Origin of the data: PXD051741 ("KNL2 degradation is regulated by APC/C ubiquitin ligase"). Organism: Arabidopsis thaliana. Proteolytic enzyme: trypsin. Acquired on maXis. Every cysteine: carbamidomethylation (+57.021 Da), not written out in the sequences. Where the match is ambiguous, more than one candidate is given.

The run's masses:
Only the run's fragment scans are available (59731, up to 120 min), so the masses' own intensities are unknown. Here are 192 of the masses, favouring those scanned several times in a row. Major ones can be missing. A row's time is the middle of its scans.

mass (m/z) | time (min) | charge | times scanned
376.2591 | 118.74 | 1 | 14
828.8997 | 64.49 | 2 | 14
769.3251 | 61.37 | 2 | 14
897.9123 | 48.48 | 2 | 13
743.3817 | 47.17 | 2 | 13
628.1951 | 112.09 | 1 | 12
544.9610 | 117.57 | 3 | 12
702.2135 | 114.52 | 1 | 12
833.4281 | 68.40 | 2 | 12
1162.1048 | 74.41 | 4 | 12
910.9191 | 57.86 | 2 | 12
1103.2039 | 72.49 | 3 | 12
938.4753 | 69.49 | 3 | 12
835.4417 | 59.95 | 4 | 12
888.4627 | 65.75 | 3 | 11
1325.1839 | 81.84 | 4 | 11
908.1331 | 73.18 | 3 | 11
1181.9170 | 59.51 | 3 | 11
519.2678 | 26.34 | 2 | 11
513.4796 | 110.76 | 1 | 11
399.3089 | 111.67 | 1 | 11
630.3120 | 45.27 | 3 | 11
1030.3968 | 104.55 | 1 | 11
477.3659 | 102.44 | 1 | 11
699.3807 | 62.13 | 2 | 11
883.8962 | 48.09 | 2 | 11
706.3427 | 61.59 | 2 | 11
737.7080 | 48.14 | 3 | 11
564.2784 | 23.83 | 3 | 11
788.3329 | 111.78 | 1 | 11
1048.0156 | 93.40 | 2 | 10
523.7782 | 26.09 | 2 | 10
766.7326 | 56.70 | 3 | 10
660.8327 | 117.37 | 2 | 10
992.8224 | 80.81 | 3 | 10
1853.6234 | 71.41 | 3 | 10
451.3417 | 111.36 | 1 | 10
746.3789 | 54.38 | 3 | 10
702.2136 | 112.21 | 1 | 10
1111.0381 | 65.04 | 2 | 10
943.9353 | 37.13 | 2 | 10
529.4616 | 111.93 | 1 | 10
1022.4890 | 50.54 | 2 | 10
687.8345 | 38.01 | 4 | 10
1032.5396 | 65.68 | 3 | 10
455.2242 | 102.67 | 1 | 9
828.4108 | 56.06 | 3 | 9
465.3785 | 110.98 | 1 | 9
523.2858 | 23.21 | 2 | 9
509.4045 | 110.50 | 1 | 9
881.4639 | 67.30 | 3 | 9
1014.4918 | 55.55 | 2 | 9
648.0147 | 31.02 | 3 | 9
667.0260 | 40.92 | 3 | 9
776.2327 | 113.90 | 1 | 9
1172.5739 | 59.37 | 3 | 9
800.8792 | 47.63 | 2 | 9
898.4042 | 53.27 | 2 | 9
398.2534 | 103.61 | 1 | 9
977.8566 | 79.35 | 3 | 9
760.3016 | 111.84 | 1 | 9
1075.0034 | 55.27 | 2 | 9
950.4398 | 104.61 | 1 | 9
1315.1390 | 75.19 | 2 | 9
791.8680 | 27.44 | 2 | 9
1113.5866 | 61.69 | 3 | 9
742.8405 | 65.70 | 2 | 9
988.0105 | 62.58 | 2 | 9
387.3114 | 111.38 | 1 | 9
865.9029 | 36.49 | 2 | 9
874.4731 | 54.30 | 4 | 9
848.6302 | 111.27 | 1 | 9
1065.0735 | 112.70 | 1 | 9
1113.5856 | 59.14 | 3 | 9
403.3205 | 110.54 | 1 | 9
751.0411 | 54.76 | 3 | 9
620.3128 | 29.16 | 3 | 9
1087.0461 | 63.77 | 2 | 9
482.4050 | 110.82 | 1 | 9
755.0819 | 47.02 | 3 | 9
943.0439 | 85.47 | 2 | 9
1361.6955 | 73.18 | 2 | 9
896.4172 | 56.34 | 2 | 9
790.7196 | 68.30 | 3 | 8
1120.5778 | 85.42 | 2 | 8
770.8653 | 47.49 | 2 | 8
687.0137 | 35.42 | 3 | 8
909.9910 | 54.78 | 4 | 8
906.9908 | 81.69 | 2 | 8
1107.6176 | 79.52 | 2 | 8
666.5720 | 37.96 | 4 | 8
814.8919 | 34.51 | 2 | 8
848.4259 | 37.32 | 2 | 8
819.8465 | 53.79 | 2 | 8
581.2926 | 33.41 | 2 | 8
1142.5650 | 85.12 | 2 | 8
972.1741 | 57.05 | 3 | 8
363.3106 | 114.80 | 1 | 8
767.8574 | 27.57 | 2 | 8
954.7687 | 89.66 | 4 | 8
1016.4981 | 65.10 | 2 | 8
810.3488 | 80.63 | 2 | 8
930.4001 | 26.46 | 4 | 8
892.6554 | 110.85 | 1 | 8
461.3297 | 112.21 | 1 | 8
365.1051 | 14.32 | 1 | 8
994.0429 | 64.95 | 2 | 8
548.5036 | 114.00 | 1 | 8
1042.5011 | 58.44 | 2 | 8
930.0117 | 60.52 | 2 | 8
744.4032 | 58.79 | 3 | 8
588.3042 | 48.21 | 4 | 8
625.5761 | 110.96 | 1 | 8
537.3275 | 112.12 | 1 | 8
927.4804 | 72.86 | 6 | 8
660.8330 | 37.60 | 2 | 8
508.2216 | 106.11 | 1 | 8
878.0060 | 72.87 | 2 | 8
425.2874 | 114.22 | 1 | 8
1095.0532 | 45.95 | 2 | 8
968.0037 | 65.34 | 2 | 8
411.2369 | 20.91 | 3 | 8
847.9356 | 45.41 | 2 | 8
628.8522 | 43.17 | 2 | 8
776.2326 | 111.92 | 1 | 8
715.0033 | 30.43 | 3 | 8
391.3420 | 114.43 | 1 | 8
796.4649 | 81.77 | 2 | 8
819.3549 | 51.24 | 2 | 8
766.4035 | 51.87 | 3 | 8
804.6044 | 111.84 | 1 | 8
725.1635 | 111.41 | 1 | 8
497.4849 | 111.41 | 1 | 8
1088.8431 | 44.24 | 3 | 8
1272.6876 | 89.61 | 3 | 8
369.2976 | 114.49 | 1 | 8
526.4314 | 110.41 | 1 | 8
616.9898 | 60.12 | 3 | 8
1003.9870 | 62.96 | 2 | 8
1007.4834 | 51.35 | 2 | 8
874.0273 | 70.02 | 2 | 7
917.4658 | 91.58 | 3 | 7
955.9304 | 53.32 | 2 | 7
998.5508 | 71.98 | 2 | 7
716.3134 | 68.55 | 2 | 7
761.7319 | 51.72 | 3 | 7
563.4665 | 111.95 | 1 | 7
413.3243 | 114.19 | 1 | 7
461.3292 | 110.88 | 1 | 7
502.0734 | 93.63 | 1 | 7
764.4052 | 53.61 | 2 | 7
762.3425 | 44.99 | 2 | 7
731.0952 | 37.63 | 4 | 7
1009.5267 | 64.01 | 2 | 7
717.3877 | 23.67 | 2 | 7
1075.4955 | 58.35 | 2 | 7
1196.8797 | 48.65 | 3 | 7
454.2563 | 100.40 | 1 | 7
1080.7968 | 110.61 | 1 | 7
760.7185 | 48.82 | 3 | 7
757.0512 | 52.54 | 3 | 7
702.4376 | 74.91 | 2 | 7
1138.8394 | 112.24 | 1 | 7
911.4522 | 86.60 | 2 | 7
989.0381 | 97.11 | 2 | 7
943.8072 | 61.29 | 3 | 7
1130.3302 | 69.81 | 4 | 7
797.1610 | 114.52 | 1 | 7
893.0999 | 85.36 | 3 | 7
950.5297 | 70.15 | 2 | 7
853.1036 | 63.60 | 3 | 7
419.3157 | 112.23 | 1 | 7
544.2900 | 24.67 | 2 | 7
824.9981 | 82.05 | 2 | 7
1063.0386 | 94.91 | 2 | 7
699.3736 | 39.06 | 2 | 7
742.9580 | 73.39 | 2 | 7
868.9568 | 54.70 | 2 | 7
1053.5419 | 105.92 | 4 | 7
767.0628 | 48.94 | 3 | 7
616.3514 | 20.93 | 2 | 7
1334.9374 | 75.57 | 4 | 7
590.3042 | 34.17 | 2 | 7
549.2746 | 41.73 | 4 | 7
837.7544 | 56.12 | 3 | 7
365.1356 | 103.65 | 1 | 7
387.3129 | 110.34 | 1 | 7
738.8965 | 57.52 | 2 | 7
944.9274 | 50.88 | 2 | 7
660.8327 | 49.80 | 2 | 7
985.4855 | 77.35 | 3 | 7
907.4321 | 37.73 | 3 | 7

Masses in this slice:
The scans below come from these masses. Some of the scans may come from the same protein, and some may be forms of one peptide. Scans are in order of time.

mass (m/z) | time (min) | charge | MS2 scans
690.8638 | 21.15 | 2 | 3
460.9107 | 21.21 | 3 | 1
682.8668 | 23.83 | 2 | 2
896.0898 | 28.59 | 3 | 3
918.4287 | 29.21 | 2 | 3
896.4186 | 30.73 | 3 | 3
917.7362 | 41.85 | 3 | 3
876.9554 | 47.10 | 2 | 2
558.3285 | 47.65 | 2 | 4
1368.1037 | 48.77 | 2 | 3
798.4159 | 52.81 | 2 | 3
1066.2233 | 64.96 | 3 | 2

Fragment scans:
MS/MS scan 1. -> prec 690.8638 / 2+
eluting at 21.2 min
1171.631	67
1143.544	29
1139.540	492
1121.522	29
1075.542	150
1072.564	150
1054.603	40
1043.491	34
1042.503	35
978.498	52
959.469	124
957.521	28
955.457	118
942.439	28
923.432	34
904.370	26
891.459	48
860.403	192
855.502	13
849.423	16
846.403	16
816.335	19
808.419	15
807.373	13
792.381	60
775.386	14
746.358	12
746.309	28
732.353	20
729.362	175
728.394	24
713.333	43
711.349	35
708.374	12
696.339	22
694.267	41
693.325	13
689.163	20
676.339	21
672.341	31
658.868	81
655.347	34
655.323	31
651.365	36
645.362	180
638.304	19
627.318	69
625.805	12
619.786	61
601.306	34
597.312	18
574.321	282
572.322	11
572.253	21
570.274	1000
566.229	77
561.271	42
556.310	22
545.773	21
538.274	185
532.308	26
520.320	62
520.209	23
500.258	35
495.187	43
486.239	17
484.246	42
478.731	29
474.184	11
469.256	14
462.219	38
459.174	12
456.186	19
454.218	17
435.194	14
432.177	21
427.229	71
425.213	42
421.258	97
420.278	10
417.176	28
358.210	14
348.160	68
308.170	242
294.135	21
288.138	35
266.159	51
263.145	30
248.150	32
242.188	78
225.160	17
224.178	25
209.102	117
Fragment assignments: {"574.321": "y6", "645.362": "y7 +A", "792.381": "y8 +M[Oxidation]", "955.457": "y9 +Y", "1042.503": "y10 +S", "1139.540": "y11 +P", "570.274": "y11(2+)", "242.188": "b2 +KI", "358.210": "y4-H2O", "556.310": "y6-H2O", "728.394": "y8-CH4SO", "891.459": "y9-CH4SO", "978.498": "y10-CH4SO", "1075.542": "y11-CH4SO", "1121.522": "y11-H2O", "538.274": "y11-CH4SO(2+)", "561.271": "y11-H2O(2+)", "224.178": "b2-H2O", "225.160": "b2-NH3", "658.868": "parent-CH4SO(2+)", "566.229": "internal PSYM[Oxidation]A"}
Top hit: KIPSYM[Oxidation]APTASAK
Est. probability: 99%
From: Protein IQ-DOMAIN 29 (IQD29, A0A1P8B0B7) (or a close relative)

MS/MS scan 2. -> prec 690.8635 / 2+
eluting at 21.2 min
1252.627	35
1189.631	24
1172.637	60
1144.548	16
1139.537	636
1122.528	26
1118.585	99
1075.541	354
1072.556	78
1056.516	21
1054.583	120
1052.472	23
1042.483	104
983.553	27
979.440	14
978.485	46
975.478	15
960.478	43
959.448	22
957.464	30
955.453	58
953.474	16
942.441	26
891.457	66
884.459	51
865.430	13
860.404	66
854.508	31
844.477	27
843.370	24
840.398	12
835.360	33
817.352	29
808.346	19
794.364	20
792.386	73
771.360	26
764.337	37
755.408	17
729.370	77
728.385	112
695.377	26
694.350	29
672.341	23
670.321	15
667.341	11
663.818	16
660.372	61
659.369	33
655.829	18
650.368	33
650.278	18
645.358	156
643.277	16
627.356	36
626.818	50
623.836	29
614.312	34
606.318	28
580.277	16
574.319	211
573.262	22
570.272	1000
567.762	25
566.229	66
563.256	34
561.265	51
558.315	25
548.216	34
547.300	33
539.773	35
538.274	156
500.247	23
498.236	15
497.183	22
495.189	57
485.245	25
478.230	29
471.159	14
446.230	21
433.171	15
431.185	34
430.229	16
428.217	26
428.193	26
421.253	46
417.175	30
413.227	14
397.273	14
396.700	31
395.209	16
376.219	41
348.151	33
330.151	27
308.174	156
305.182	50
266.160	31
Same precursor as scan 1 and at about the same time. Recurring here: that scan's y6, y7, y8, y9, y10, y11 and y11(2+).
Fragment assignments: {"305.182": "y3 +SAK", "376.219": "y4 +A", "574.319": "y6 +PT", "645.358": "y7 +A", "792.386": "y8 +M[Oxidation]", "396.700": "y8(2+)", "955.453": "y9 +Y", "478.230": "y9(2+)", "1042.483": "y10 +S", "1139.537": "y11 +P", "570.272": "y11(2+)", "1252.627": "y12 +I", "626.818": "y12(2+)", "891.457": "y9-CH4SO", "446.230": "y9-CH4SO(2+)", "978.485": "y10-CH4SO", "1075.541": "y11-CH4SO", "1122.528": "y11-NH3", "538.274": "y11-CH4SO(2+)", "561.265": "y11-H2O(2+)", "495.189": "internal PSYM[Oxidation]", "566.229": "internal PSYM[Oxidation]A"}
Top hit: KIPSYM[Oxidation]APTASAK
Est. probability: 99%
From: Protein IQ-DOMAIN 29 (IQD29, A0A1P8B0B7) (or a close relative)

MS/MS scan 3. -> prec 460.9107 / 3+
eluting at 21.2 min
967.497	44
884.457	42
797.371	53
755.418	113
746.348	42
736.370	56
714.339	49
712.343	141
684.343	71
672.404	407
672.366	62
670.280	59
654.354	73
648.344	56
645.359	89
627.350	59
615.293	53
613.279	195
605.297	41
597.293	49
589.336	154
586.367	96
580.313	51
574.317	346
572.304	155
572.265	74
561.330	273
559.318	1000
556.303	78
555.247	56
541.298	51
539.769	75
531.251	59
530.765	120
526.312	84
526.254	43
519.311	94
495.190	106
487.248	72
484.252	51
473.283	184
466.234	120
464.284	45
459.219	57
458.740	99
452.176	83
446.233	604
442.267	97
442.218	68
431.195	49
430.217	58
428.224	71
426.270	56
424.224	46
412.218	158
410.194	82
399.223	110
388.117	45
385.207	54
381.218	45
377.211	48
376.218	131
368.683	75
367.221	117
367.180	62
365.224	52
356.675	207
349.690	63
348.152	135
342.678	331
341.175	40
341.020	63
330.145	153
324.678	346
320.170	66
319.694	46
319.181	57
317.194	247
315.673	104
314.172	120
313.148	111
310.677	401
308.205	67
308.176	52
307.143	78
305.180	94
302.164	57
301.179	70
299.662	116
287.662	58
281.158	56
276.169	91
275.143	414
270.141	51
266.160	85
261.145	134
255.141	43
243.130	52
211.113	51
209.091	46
Same neutral mass as scan 2, at another charge and at about the same time. Recurring here: that scan's y3, y4, y6 and y7.
Fragment assignments: {"305.180": "y3 +SAK", "376.218": "y4 +A", "574.317": "y6 +PT", "287.662": "y6(2+)", "645.359": "y7 +A", "426.270": "b4", "589.336": "b5 +Y", "736.370": "b6 +M[Oxidation]", "368.683": "b6(2+)", "556.303": "y6-H2O", "627.350": "y7-H2O", "314.172": "y7-H2O(2+)", "572.304": "b5-NH3", "672.366": "b6-CH4SO"}
Top hit: KIPSYM[Oxidation]APTASAK
Est. probability: 90%
From: Protein IQ-DOMAIN 29 (IQD29, A0A1P8B0B7) (or a close relative)

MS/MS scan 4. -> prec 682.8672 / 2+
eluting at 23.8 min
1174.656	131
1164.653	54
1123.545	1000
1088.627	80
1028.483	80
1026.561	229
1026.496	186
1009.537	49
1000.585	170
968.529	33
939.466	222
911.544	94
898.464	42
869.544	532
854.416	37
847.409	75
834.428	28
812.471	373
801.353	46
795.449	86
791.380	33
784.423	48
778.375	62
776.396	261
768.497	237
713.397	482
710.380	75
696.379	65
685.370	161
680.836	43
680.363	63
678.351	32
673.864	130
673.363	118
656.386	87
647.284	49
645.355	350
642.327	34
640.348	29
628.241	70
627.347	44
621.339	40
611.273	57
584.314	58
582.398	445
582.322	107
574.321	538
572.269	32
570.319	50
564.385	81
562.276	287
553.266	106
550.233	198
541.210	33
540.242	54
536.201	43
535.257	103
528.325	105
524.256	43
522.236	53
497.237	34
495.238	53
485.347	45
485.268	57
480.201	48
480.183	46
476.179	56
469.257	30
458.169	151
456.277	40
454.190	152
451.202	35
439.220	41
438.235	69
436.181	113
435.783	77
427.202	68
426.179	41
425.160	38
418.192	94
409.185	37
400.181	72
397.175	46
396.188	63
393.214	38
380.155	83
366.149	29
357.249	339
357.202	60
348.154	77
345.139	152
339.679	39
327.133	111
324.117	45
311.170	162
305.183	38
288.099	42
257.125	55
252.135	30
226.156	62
Against scan 3, this peptide measures about 15.99 Da lighter. Recurring here: scan 3's y3, y6 and y7.
Fragment assignments: {"305.183": "y3 +SAK", "574.321": "y6 +PTA", "645.355": "y7 +A", "776.396": "y8 +M", "939.466": "y9 +Y", "1026.496": "y10 +S", "1123.545": "y11 +P", "562.276": "y11(2+)", "627.347": "y7-H2O", "553.266": "y11-H2O(2+)", "673.864": "parent-H2O(2+)", "348.154": "internal PSY", "366.149": "internal YMA", "550.233": "internal PSYMA", "647.284": "internal PSYMAP"}
Top hit: KIPSYMAPTASAK
Est. probability: 99%
From: Protein IQ-DOMAIN 29 (IQD29, A0A1P8B0B7) (or a close relative)

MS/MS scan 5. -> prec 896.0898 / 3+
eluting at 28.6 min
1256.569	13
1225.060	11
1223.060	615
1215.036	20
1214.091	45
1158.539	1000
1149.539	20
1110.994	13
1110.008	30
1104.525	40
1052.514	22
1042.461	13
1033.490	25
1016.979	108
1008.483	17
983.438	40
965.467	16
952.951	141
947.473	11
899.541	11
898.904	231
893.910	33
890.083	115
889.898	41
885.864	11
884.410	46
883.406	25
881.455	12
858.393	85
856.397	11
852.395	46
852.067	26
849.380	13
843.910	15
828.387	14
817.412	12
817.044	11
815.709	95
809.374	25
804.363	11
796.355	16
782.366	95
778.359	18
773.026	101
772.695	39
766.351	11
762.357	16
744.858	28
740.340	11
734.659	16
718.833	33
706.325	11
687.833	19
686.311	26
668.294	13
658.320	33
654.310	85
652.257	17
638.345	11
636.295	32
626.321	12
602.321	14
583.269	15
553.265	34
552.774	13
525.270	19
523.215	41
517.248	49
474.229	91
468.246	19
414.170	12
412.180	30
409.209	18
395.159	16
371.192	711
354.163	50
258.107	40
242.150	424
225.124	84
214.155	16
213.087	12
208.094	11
Fragment assignments: {"474.229": "y4", "602.321": "y5 +K", "817.412": "y7 +NT", "409.209": "y7(2+)", "1033.490": "y9 +SE", "517.248": "y9(2+)", "1104.525": "y10 +A", "552.774": "y10(2+)", "687.833": "y13(2+) +GNV", "744.858": "y14(2+) +N", "809.374": "y15(2+) +E", "952.951": "y18(2+) +ISS", "1016.979": "y19(2+) +Q", "1110.008": "y21(2+) +DA", "1158.539": "y22(2+) +P", "772.695": "y22(3+)", "1223.060": "y23(2+) +E", "815.709": "y23(3+)", "858.393": "y24(3+) +Q", "242.150": "b2 +IQ", "371.192": "b3 +E", "468.246": "b4 +P", "583.269": "b5 +D", "654.310": "b6 +A", "782.366": "b7 +Q", "1256.569": "b24(2+)", "1149.539": "y22-H2O(2+)", "225.124": "b2-NH3", "354.163": "b3-NH3", "636.295": "b6-H2O", "965.467": "b9-NH3", "214.155": "a2", "890.083": "parent-H2O(3+)", "213.087": "internal PD", "258.107": "internal QE", "412.180": "internal PDAQ", "525.270": "internal PDAQI", "773.026": "y22(3+) isotope"}
Top hit: IQEPDAQISSENGNVASENTKPSDR
Est. probability: 99%
From: Protein IQ-DOMAIN 29 (IQD29, A0A1P8B0B7)

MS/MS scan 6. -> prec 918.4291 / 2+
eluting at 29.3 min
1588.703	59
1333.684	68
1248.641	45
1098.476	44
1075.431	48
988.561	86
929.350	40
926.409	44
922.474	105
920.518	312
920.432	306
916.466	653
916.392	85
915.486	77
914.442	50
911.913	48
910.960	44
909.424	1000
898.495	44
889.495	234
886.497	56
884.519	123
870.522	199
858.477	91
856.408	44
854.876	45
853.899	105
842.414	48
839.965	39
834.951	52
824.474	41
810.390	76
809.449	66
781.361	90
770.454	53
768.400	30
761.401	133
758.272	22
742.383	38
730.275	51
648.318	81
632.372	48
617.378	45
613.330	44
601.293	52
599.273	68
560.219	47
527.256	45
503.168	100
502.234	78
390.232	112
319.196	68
Fragment assignments: {"319.196": "y3 +ATK", "390.232": "y4 +A", "648.318": "y6 +EE", "761.401": "y7 +L", "889.495": "y8 +K", "988.561": "y9 +V", "1333.684": "y12 +SEE", "810.390": "y15(2+) +GND", "853.899": "y16(2+) +S", "503.168": "b5", "1588.703": "b15", "929.350": "b9-H2O", "909.424": "parent-H2O(2+)"}
Top hit: ESGNDSEEVKLEEAATK
Est. probability: 99%
From: Protein IQ-DOMAIN 29 (IQD29, A0A1P8B0B7)

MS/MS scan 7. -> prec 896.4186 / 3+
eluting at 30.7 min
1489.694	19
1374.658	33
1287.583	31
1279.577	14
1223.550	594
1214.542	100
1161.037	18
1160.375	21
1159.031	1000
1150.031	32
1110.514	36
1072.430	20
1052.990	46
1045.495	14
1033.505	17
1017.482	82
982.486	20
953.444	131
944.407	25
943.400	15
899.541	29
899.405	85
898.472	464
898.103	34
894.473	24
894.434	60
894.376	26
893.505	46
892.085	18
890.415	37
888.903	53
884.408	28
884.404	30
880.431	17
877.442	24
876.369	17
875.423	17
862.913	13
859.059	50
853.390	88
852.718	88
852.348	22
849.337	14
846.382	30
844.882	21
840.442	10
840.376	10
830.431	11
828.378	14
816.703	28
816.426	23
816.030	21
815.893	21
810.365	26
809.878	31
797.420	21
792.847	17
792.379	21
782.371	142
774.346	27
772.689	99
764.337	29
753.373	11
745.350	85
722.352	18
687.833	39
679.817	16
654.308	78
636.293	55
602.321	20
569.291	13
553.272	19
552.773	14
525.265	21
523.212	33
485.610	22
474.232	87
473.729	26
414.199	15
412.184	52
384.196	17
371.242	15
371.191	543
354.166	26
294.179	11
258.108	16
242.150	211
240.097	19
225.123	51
Against scan 5, this peptide measures about 0.99 Da heavier. Shared peaks include scan 5's b3, b6, b7, y4, y5, y9, y10(2+) and y13(2+). Shifted by that mass, divided by the ion's charge: scan 5's y14(2+) to 745.350, y15(2+) to 809.878, y18(2+) to 953.444, y19(2+) to 1017.482, y21(2+) to 1110.514.
Fragment assignments: {"474.232": "y4", "602.321": "y5 +K", "473.729": "y8(2+) +ENT", "1033.505": "y9 +S", "552.773": "y10(2+) +A", "1374.658": "y13 +GNV", "687.833": "y13(2+)", "1489.694": "y14 +N[Deamidated]", "745.350": "y14(2+)", "809.878": "y15(2+) +E", "853.390": "y16(2+) +S", "953.444": "y18(2+) +IS", "1017.482": "y19(2+) +Q", "1052.990": "y20(2+) +A", "1110.514": "y21(2+) +D", "1159.031": "y22(2+) +P", "1223.550": "y23(2+) +E", "1287.583": "y24(2+) +Q", "242.150": "b2 +IQ", "371.191": "b3 +E", "654.308": "b6 +PDA", "782.371": "b7 +Q", "982.486": "b9 +IS", "844.882": "y16-NH3(2+)", "1150.031": "y22-H2O(2+)", "1214.542": "y23-H2O(2+)", "225.123": "b2-NH3", "354.166": "b3-NH3", "636.293": "b6-H2O", "877.442": "b8-H2O", "890.415": "parent-H2O(3+)", "240.097": "internal QE-H2O", "258.108": "internal QE", "412.184": "internal PDAQ", "525.265": "internal PDAQI", "553.272": "y10(2+) isotope"}
Top hit: IQEPDAQISSEN[Deamidated]GNVASENTKPSDR
Est. probability: 98%
From: Protein IQ-DOMAIN 29 (IQD29, A0A1P8B0B7)

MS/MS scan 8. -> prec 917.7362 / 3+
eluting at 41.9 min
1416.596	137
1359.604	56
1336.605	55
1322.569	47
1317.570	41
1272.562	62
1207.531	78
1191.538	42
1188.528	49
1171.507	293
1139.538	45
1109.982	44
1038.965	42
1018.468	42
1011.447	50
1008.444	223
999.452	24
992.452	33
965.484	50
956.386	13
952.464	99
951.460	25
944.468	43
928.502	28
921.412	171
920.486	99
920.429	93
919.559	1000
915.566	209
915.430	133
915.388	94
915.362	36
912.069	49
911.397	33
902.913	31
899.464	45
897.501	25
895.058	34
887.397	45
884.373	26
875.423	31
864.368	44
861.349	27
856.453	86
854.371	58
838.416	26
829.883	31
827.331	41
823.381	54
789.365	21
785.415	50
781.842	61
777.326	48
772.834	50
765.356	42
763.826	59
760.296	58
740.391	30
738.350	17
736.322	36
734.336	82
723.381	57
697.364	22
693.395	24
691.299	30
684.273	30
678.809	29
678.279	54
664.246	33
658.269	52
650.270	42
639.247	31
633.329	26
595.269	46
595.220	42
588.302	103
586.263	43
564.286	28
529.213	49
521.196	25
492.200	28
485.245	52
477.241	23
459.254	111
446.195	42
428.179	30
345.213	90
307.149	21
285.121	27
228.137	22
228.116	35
Fragment assignments: {"345.213": "y3 +PTK", "459.254": "y4 +N", "588.302": "y5 +E", "921.412": "y7 +WM[Oxidation]", "1008.444": "y8 +S", "1171.507": "y9 +Y", "586.263": "y9(2+)", "1272.562": "y10 +T", "1359.604": "y11 +S", "1416.596": "y12 +G", "772.834": "y13(2+) +Q", "446.195": "b4", "777.326": "b7 +TET", "864.368": "b8 +S", "1207.531": "b11 +ETL", "763.826": "y13-H2O(2+)", "428.179": "b4-H2O", "658.269": "b6-H2O", "760.296": "b7-NH3", "1317.570": "b12-H2O", "912.069": "parent-NH3(3+)"}
Top hit: TNTETETSETLQGSTYSWM[Oxidation]ENPTK
Est. probability: 99%
From: Protein IQ-DOMAIN 29 (IQD29, A0A1P8B0B7)

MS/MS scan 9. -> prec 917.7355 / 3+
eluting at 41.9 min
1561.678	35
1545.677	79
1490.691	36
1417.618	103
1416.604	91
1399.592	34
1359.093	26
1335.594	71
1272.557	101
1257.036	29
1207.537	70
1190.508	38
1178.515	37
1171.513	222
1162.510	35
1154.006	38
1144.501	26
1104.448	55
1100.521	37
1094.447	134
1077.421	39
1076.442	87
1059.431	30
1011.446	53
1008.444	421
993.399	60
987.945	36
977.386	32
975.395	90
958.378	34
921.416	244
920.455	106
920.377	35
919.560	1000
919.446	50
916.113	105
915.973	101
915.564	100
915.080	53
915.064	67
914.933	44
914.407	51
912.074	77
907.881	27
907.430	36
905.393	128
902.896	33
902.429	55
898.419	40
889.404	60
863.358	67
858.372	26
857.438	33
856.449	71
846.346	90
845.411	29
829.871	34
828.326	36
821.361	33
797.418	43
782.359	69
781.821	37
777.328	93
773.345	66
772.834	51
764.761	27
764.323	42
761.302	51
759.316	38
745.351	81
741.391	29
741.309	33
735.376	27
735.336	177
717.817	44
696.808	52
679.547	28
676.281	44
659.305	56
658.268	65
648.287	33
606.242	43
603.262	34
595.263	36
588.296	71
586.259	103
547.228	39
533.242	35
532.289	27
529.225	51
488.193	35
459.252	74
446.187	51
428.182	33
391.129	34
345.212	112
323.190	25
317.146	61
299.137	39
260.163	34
The same precursor as scan 8 and at about the same time. The peaks in common include that scan's y5, y7, y8, y9, y9(2+), y10, y12 and y13(2+).
Fragment assignments: {"345.212": "y3 +PTK", "459.252": "y4 +N", "588.296": "y5 +E", "735.336": "y6 +M[Oxidation]", "921.416": "y7 +W", "1008.444": "y8 +S", "1171.513": "y9 +Y", "586.259": "y9(2+)", "1272.557": "y10 +T", "1416.604": "y12 +GS", "772.834": "y13(2+) +Q", "987.945": "y17(2+)", "317.146": "b3 +TNT", "446.187": "b4 +E", "547.228": "b5 +T", "676.281": "b6 +E", "777.328": "b7 +T", "993.399": "b9 +SE", "1094.447": "b10 +T", "1207.537": "b11 +L", "1335.594": "b12 +Q", "1399.592": "y12-NH3", "764.323": "y13-NH3(2+)", "1144.501": "y20-H2O(2+)", "299.137": "b3-H2O", "428.182": "b4-H2O", "529.225": "b5-H2O", "658.268": "b6-H2O", "759.316": "b7-H2O", "846.346": "b8-H2O", "975.395": "b9-H2O", "1076.442": "b10-H2O", "1077.421": "b10-NH3", "1190.508": "b11-NH3", "648.287": "a6", "912.074": "parent-NH3(3+)", "391.129": "internal M[Oxidation]EN", "1417.618": "y12 isotope"}
Top hit: TNTETETSETLQGSTYSWM[Oxidation]ENPTK
Est. probability: 99%
From: Protein IQ-DOMAIN 29 (IQD29, A0A1P8B0B7)

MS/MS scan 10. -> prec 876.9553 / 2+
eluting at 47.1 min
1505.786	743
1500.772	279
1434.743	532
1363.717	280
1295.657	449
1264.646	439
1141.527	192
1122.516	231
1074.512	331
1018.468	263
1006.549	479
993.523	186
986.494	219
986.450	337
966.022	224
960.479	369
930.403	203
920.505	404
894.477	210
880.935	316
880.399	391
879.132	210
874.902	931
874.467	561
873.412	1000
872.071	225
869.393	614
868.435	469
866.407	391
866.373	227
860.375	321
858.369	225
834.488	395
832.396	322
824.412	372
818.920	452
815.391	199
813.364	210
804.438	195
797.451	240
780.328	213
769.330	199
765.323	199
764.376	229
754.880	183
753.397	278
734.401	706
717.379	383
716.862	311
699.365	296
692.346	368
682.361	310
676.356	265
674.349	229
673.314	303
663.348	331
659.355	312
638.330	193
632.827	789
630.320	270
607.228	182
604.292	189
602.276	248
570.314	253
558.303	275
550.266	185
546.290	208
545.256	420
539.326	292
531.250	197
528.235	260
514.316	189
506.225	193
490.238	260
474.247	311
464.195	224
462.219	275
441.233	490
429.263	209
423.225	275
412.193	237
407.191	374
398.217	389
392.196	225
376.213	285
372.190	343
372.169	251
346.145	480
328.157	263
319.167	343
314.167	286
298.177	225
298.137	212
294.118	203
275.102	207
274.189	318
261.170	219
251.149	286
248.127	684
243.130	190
Fragment assignments: {"248.127": "y2 +TQ", "319.167": "y3 +A", "441.233": "b4", "734.401": "b7 +PPV", "920.505": "b9 +VS", "1264.646": "b12 +SQE", "1363.717": "b13 +V", "1434.743": "b14 +A", "1505.786": "b15 +A", "372.190": "y4-H2O", "815.391": "y8-H2O", "1295.657": "y13-NH3", "423.225": "b4-H2O", "868.435": "parent-NH3(2+)"}
Top hit: LPTEPPVVSSQEVAATQ
Est. probability: 85%
Could also be: something unlisted - 15%
From: Protein IQ-DOMAIN 29 (IQD29, A0A1P8B0B7)

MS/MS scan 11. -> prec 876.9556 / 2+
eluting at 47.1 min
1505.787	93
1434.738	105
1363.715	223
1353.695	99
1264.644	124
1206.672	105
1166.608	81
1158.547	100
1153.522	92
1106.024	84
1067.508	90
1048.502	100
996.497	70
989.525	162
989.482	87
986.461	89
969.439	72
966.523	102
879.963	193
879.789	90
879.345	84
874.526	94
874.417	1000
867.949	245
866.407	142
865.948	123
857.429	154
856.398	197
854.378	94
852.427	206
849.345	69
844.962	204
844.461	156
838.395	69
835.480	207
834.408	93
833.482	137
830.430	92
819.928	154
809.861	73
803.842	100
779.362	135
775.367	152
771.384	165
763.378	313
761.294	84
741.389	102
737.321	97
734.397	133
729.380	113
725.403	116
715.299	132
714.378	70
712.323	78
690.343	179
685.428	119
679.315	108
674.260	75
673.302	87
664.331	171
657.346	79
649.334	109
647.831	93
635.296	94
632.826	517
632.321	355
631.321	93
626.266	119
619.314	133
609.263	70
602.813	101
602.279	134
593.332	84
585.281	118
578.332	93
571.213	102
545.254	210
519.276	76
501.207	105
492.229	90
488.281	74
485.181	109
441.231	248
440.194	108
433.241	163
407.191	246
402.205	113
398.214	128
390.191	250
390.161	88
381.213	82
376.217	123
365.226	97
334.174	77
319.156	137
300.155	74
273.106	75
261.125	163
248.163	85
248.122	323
Same precursor as scan 10 and at about the same time. Shared peaks include that scan's b4, b7, b12, b13, b14, b15 and y2.
Fragment assignments: {"248.122": "y2 +TQ", "319.156": "y3 +A", "390.191": "y4 +A", "441.231": "b4", "734.397": "b7 +PPV", "833.482": "b8 +V", "1264.644": "b12", "1363.715": "b13 +V", "1434.738": "b14 +A", "1505.787": "b15 +A", "989.525": "b10-H2O", "867.949": "parent-H2O(2+)"}
Top hit: LPTEPPVVSSQEVAATQ
Est. probability: 80%
Could also be: something unlisted - 20%
From: Protein IQ-DOMAIN 29 (IQD29, A0A1P8B0B7), if the peptide is right

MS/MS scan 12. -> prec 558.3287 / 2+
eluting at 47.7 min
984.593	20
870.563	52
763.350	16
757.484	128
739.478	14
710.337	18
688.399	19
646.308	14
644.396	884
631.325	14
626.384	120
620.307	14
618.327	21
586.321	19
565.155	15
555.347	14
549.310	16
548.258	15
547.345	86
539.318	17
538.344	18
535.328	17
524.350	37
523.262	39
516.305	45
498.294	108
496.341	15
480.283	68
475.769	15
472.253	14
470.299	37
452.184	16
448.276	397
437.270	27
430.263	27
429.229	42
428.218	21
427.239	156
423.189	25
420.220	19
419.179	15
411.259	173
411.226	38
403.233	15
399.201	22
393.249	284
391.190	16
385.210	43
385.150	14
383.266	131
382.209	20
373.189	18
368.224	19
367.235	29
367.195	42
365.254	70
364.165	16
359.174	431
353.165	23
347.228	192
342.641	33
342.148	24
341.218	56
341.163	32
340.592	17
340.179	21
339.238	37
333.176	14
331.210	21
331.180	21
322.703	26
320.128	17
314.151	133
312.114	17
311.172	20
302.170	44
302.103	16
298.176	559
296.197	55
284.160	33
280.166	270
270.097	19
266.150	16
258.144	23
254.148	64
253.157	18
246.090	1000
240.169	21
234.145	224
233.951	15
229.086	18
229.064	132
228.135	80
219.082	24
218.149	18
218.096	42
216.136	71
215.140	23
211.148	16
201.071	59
Fragment assignments: {"234.145": "y2 +SK", "347.228": "y3 +I", "448.276": "y4 +T", "547.345": "y5 +V", "644.396": "y6 +P", "322.703": "y6(2+)", "757.484": "y7 +I", "870.563": "y8 +L", "246.090": "b2 +MN", "359.174": "b3 +L", "472.253": "b4 +I", "216.136": "y2-H2O", "430.263": "y4-H2O", "626.384": "y6-H2O", "739.478": "y7-H2O", "229.064": "b2-NH3", "341.163": "b3-H2O", "342.148": "b3-NH3", "218.096": "a2", "331.180": "a3", "215.140": "internal TI", "228.135": "internal NL", "280.166": "internal PVT-H2O", "284.160": "internal TIS-H2O", "298.176": "internal PVT", "302.170": "internal TIS", "341.218": "internal NLI", "411.259": "internal IPVT", "498.294": "internal PVTIS"}
Top hit: MNLIPVTISK
Est. probability: 99%
From: Protein IQ-DOMAIN 29 (IQD29, A0A1P8B0B7)

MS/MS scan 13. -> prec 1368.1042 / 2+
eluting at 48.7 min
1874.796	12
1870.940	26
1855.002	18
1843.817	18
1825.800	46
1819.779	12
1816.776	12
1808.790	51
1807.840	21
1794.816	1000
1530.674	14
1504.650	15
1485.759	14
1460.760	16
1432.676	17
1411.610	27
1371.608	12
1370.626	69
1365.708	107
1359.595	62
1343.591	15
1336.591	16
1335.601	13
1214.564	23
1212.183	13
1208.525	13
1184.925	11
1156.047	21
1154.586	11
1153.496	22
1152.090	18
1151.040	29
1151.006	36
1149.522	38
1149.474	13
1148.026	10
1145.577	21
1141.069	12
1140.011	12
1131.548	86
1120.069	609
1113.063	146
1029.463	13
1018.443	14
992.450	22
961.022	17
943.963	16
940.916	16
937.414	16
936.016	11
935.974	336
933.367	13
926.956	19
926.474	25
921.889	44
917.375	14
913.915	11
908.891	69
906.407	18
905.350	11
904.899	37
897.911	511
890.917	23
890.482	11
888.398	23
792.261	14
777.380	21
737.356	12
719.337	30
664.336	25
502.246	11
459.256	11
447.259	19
Relative to scan 9, the neutral mass is about 15.99 Da lighter. Shared peaks include that scan's b12 and y4. Moved by the same mass: scan 9's y6 to 719.337, y8 to 992.450.
Fragment assignments: {"459.256": "y4", "719.337": "y6 +ME", "992.450": "y8 +SW", "1343.591": "y11 +STY", "1335.601": "b12", "888.398": "y7-NH3", "1359.595": "parent-NH3(2+)"}
Top hit: TNTETETSETLQGSTYSWMENPTK
Est. probability: 60%
Could also be: something unlisted - 40%
From: Protein IQ-DOMAIN 29 (IQD29, A0A1P8B0B7), if the peptide is right

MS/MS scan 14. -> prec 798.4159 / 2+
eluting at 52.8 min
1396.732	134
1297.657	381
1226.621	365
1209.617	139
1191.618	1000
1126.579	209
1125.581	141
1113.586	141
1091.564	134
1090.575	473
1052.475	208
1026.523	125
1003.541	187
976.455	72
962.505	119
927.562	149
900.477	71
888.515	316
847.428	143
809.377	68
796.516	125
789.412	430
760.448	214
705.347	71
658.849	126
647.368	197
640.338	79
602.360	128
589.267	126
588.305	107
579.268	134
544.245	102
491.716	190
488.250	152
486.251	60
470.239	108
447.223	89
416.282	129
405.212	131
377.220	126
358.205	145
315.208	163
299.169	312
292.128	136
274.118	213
Fragment assignments: {"416.282": "y4", "602.360": "y5 +W", "962.505": "y8 +SCI", "1125.581": "y9 +Y", "1226.621": "y10 +T", "1297.657": "y11 +A", "1396.732": "y12 +V", "299.169": "b3 +QAV", "1209.617": "y10-NH3", "640.338": "y11-H2O(2+)", "976.455": "b9-H2O", "789.412": "parent-H2O(2+)"}
Top hit: QAVATYSCIWGIVK
Est. probability: 99%
From: Protein IQ-DOMAIN 29 (IQD29, A0A1P8B0B7)

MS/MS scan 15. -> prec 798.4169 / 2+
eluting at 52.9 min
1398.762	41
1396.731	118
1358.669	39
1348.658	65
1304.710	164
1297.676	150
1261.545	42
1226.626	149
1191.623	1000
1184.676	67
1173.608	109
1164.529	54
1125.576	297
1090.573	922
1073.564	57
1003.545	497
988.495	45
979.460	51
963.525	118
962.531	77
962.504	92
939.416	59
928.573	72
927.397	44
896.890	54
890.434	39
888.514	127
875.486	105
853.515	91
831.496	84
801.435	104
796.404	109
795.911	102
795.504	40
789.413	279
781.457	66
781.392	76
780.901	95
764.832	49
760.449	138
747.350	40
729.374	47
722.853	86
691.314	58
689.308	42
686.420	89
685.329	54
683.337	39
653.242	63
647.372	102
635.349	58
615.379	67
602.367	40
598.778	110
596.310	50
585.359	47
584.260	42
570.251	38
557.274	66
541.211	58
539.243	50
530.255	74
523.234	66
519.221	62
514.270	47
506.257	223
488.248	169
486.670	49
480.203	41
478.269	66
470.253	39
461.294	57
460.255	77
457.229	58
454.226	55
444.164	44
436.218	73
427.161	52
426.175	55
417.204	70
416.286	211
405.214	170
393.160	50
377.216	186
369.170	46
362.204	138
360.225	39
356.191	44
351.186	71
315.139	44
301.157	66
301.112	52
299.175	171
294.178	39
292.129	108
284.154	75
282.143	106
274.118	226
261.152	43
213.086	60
The same precursor as scan 14 and at about the same time. Recurring here: scan 14's b3, y4, y5, y8, y9, y10, y11 and y12.
Fragment assignments: {"416.286": "y4", "602.367": "y5 +W", "875.486": "y7 +CI", "962.504": "y8 +S", "1125.576": "y9 +Y", "1226.626": "y10 +T", "1297.676": "y11 +A", "1396.731": "y12 +V", "299.175": "b3 +QAV", "282.143": "b3-NH3", "454.226": "b5-NH3", "789.413": "parent-H2O(2+)"}
Top hit: QAVATYSCIWGIVK
Est. probability: 99%
From: Protein IQ-DOMAIN 29 (IQD29, A0A1P8B0B7)

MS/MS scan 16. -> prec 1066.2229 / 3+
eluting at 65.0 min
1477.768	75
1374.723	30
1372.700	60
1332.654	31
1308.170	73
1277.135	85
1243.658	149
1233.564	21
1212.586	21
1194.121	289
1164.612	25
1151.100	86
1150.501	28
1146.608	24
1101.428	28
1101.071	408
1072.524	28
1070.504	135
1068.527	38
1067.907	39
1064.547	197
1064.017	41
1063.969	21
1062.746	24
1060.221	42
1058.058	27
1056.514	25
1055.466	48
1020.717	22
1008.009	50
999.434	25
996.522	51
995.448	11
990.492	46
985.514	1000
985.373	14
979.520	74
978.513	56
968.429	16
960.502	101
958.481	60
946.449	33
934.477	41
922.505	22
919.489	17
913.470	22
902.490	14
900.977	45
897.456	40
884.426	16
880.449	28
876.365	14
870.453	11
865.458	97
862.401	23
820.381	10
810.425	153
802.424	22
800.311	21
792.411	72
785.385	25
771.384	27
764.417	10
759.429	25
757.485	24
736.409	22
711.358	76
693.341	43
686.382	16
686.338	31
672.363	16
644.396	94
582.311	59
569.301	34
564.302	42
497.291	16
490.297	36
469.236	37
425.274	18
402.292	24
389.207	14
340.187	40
Fragment assignments: {"644.396": "y6", "757.485": "y7 +I", "340.187": "b3 +ELP", "582.311": "b5 +IE", "711.358": "b6 +E", "810.425": "b7 +V", "897.456": "b8 +S", "996.522": "b9 +V", "1374.723": "b25(2+)", "564.302": "b5-H2O", "693.341": "b6-H2O", "792.411": "b7-H2O", "978.513": "b9-H2O", "1060.221": "parent-NH3(3+)", "979.520": "b9-H2O isotope"}
Top hit: ELPIEEVSVSLVDAPEDEKMN[Deamidated]LIPVTISK isolated at M+1
Est. probability: 85%
Could also be: something unlisted - 15%
From: Protein IQ-DOMAIN 29 (IQD29, A0A1P8B0B7)

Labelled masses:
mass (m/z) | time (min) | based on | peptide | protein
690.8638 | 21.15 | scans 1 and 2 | KIPSYM[Oxidation]APTASAK | IQD29 (or a close relative)
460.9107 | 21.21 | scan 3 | KIPSYM[Oxidation]APTASAK | IQD29 (or a close relative)
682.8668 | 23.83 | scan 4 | KIPSYMAPTASAK | IQD29 (or a close relative)
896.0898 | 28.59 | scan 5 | IQEPDAQISSENGNVASENTKPSDR | IQD29
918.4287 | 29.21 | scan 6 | ESGNDSEEVKLEEAATK | IQD29
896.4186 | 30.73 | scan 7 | IQEPDAQISSEN[Deamidated]GNVASENTKPSDR | IQD29
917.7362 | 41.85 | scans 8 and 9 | TNTETETSETLQGSTYSWM[Oxidation]ENPTK | IQD29
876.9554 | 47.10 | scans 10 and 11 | LPTEPPVVSSQEVAATQ | IQD29
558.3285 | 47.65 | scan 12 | MNLIPVTISK | IQD29
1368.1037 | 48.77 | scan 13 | TNTETETSETLQGSTYSWMENPTK (uncertain) | IQD29, if the peptide is right
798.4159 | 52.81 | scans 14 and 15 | QAVATYSCIWGIVK | IQD29
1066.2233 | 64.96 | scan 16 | ELPIEEVSVSLVDAPEDEKMN[Deamidated]LIPVTISK isolated at M+1 | IQD29

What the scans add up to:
- Scans 1, 2, 3, 4, 5, 6, 7, 8, 9, 10, 12, 14, 15 and 16: 8 peptides of Protein IQ-DOMAIN 29 (IQD29, A0A1P8B0B7). These scans cover residues 51-67, 96-112, 147-160, 182-205, 386-414, 461-485 and 508-520 of its 597 residues. 1 of the peptides could also come from a close relative. Scans 11 and 13 may belong here too.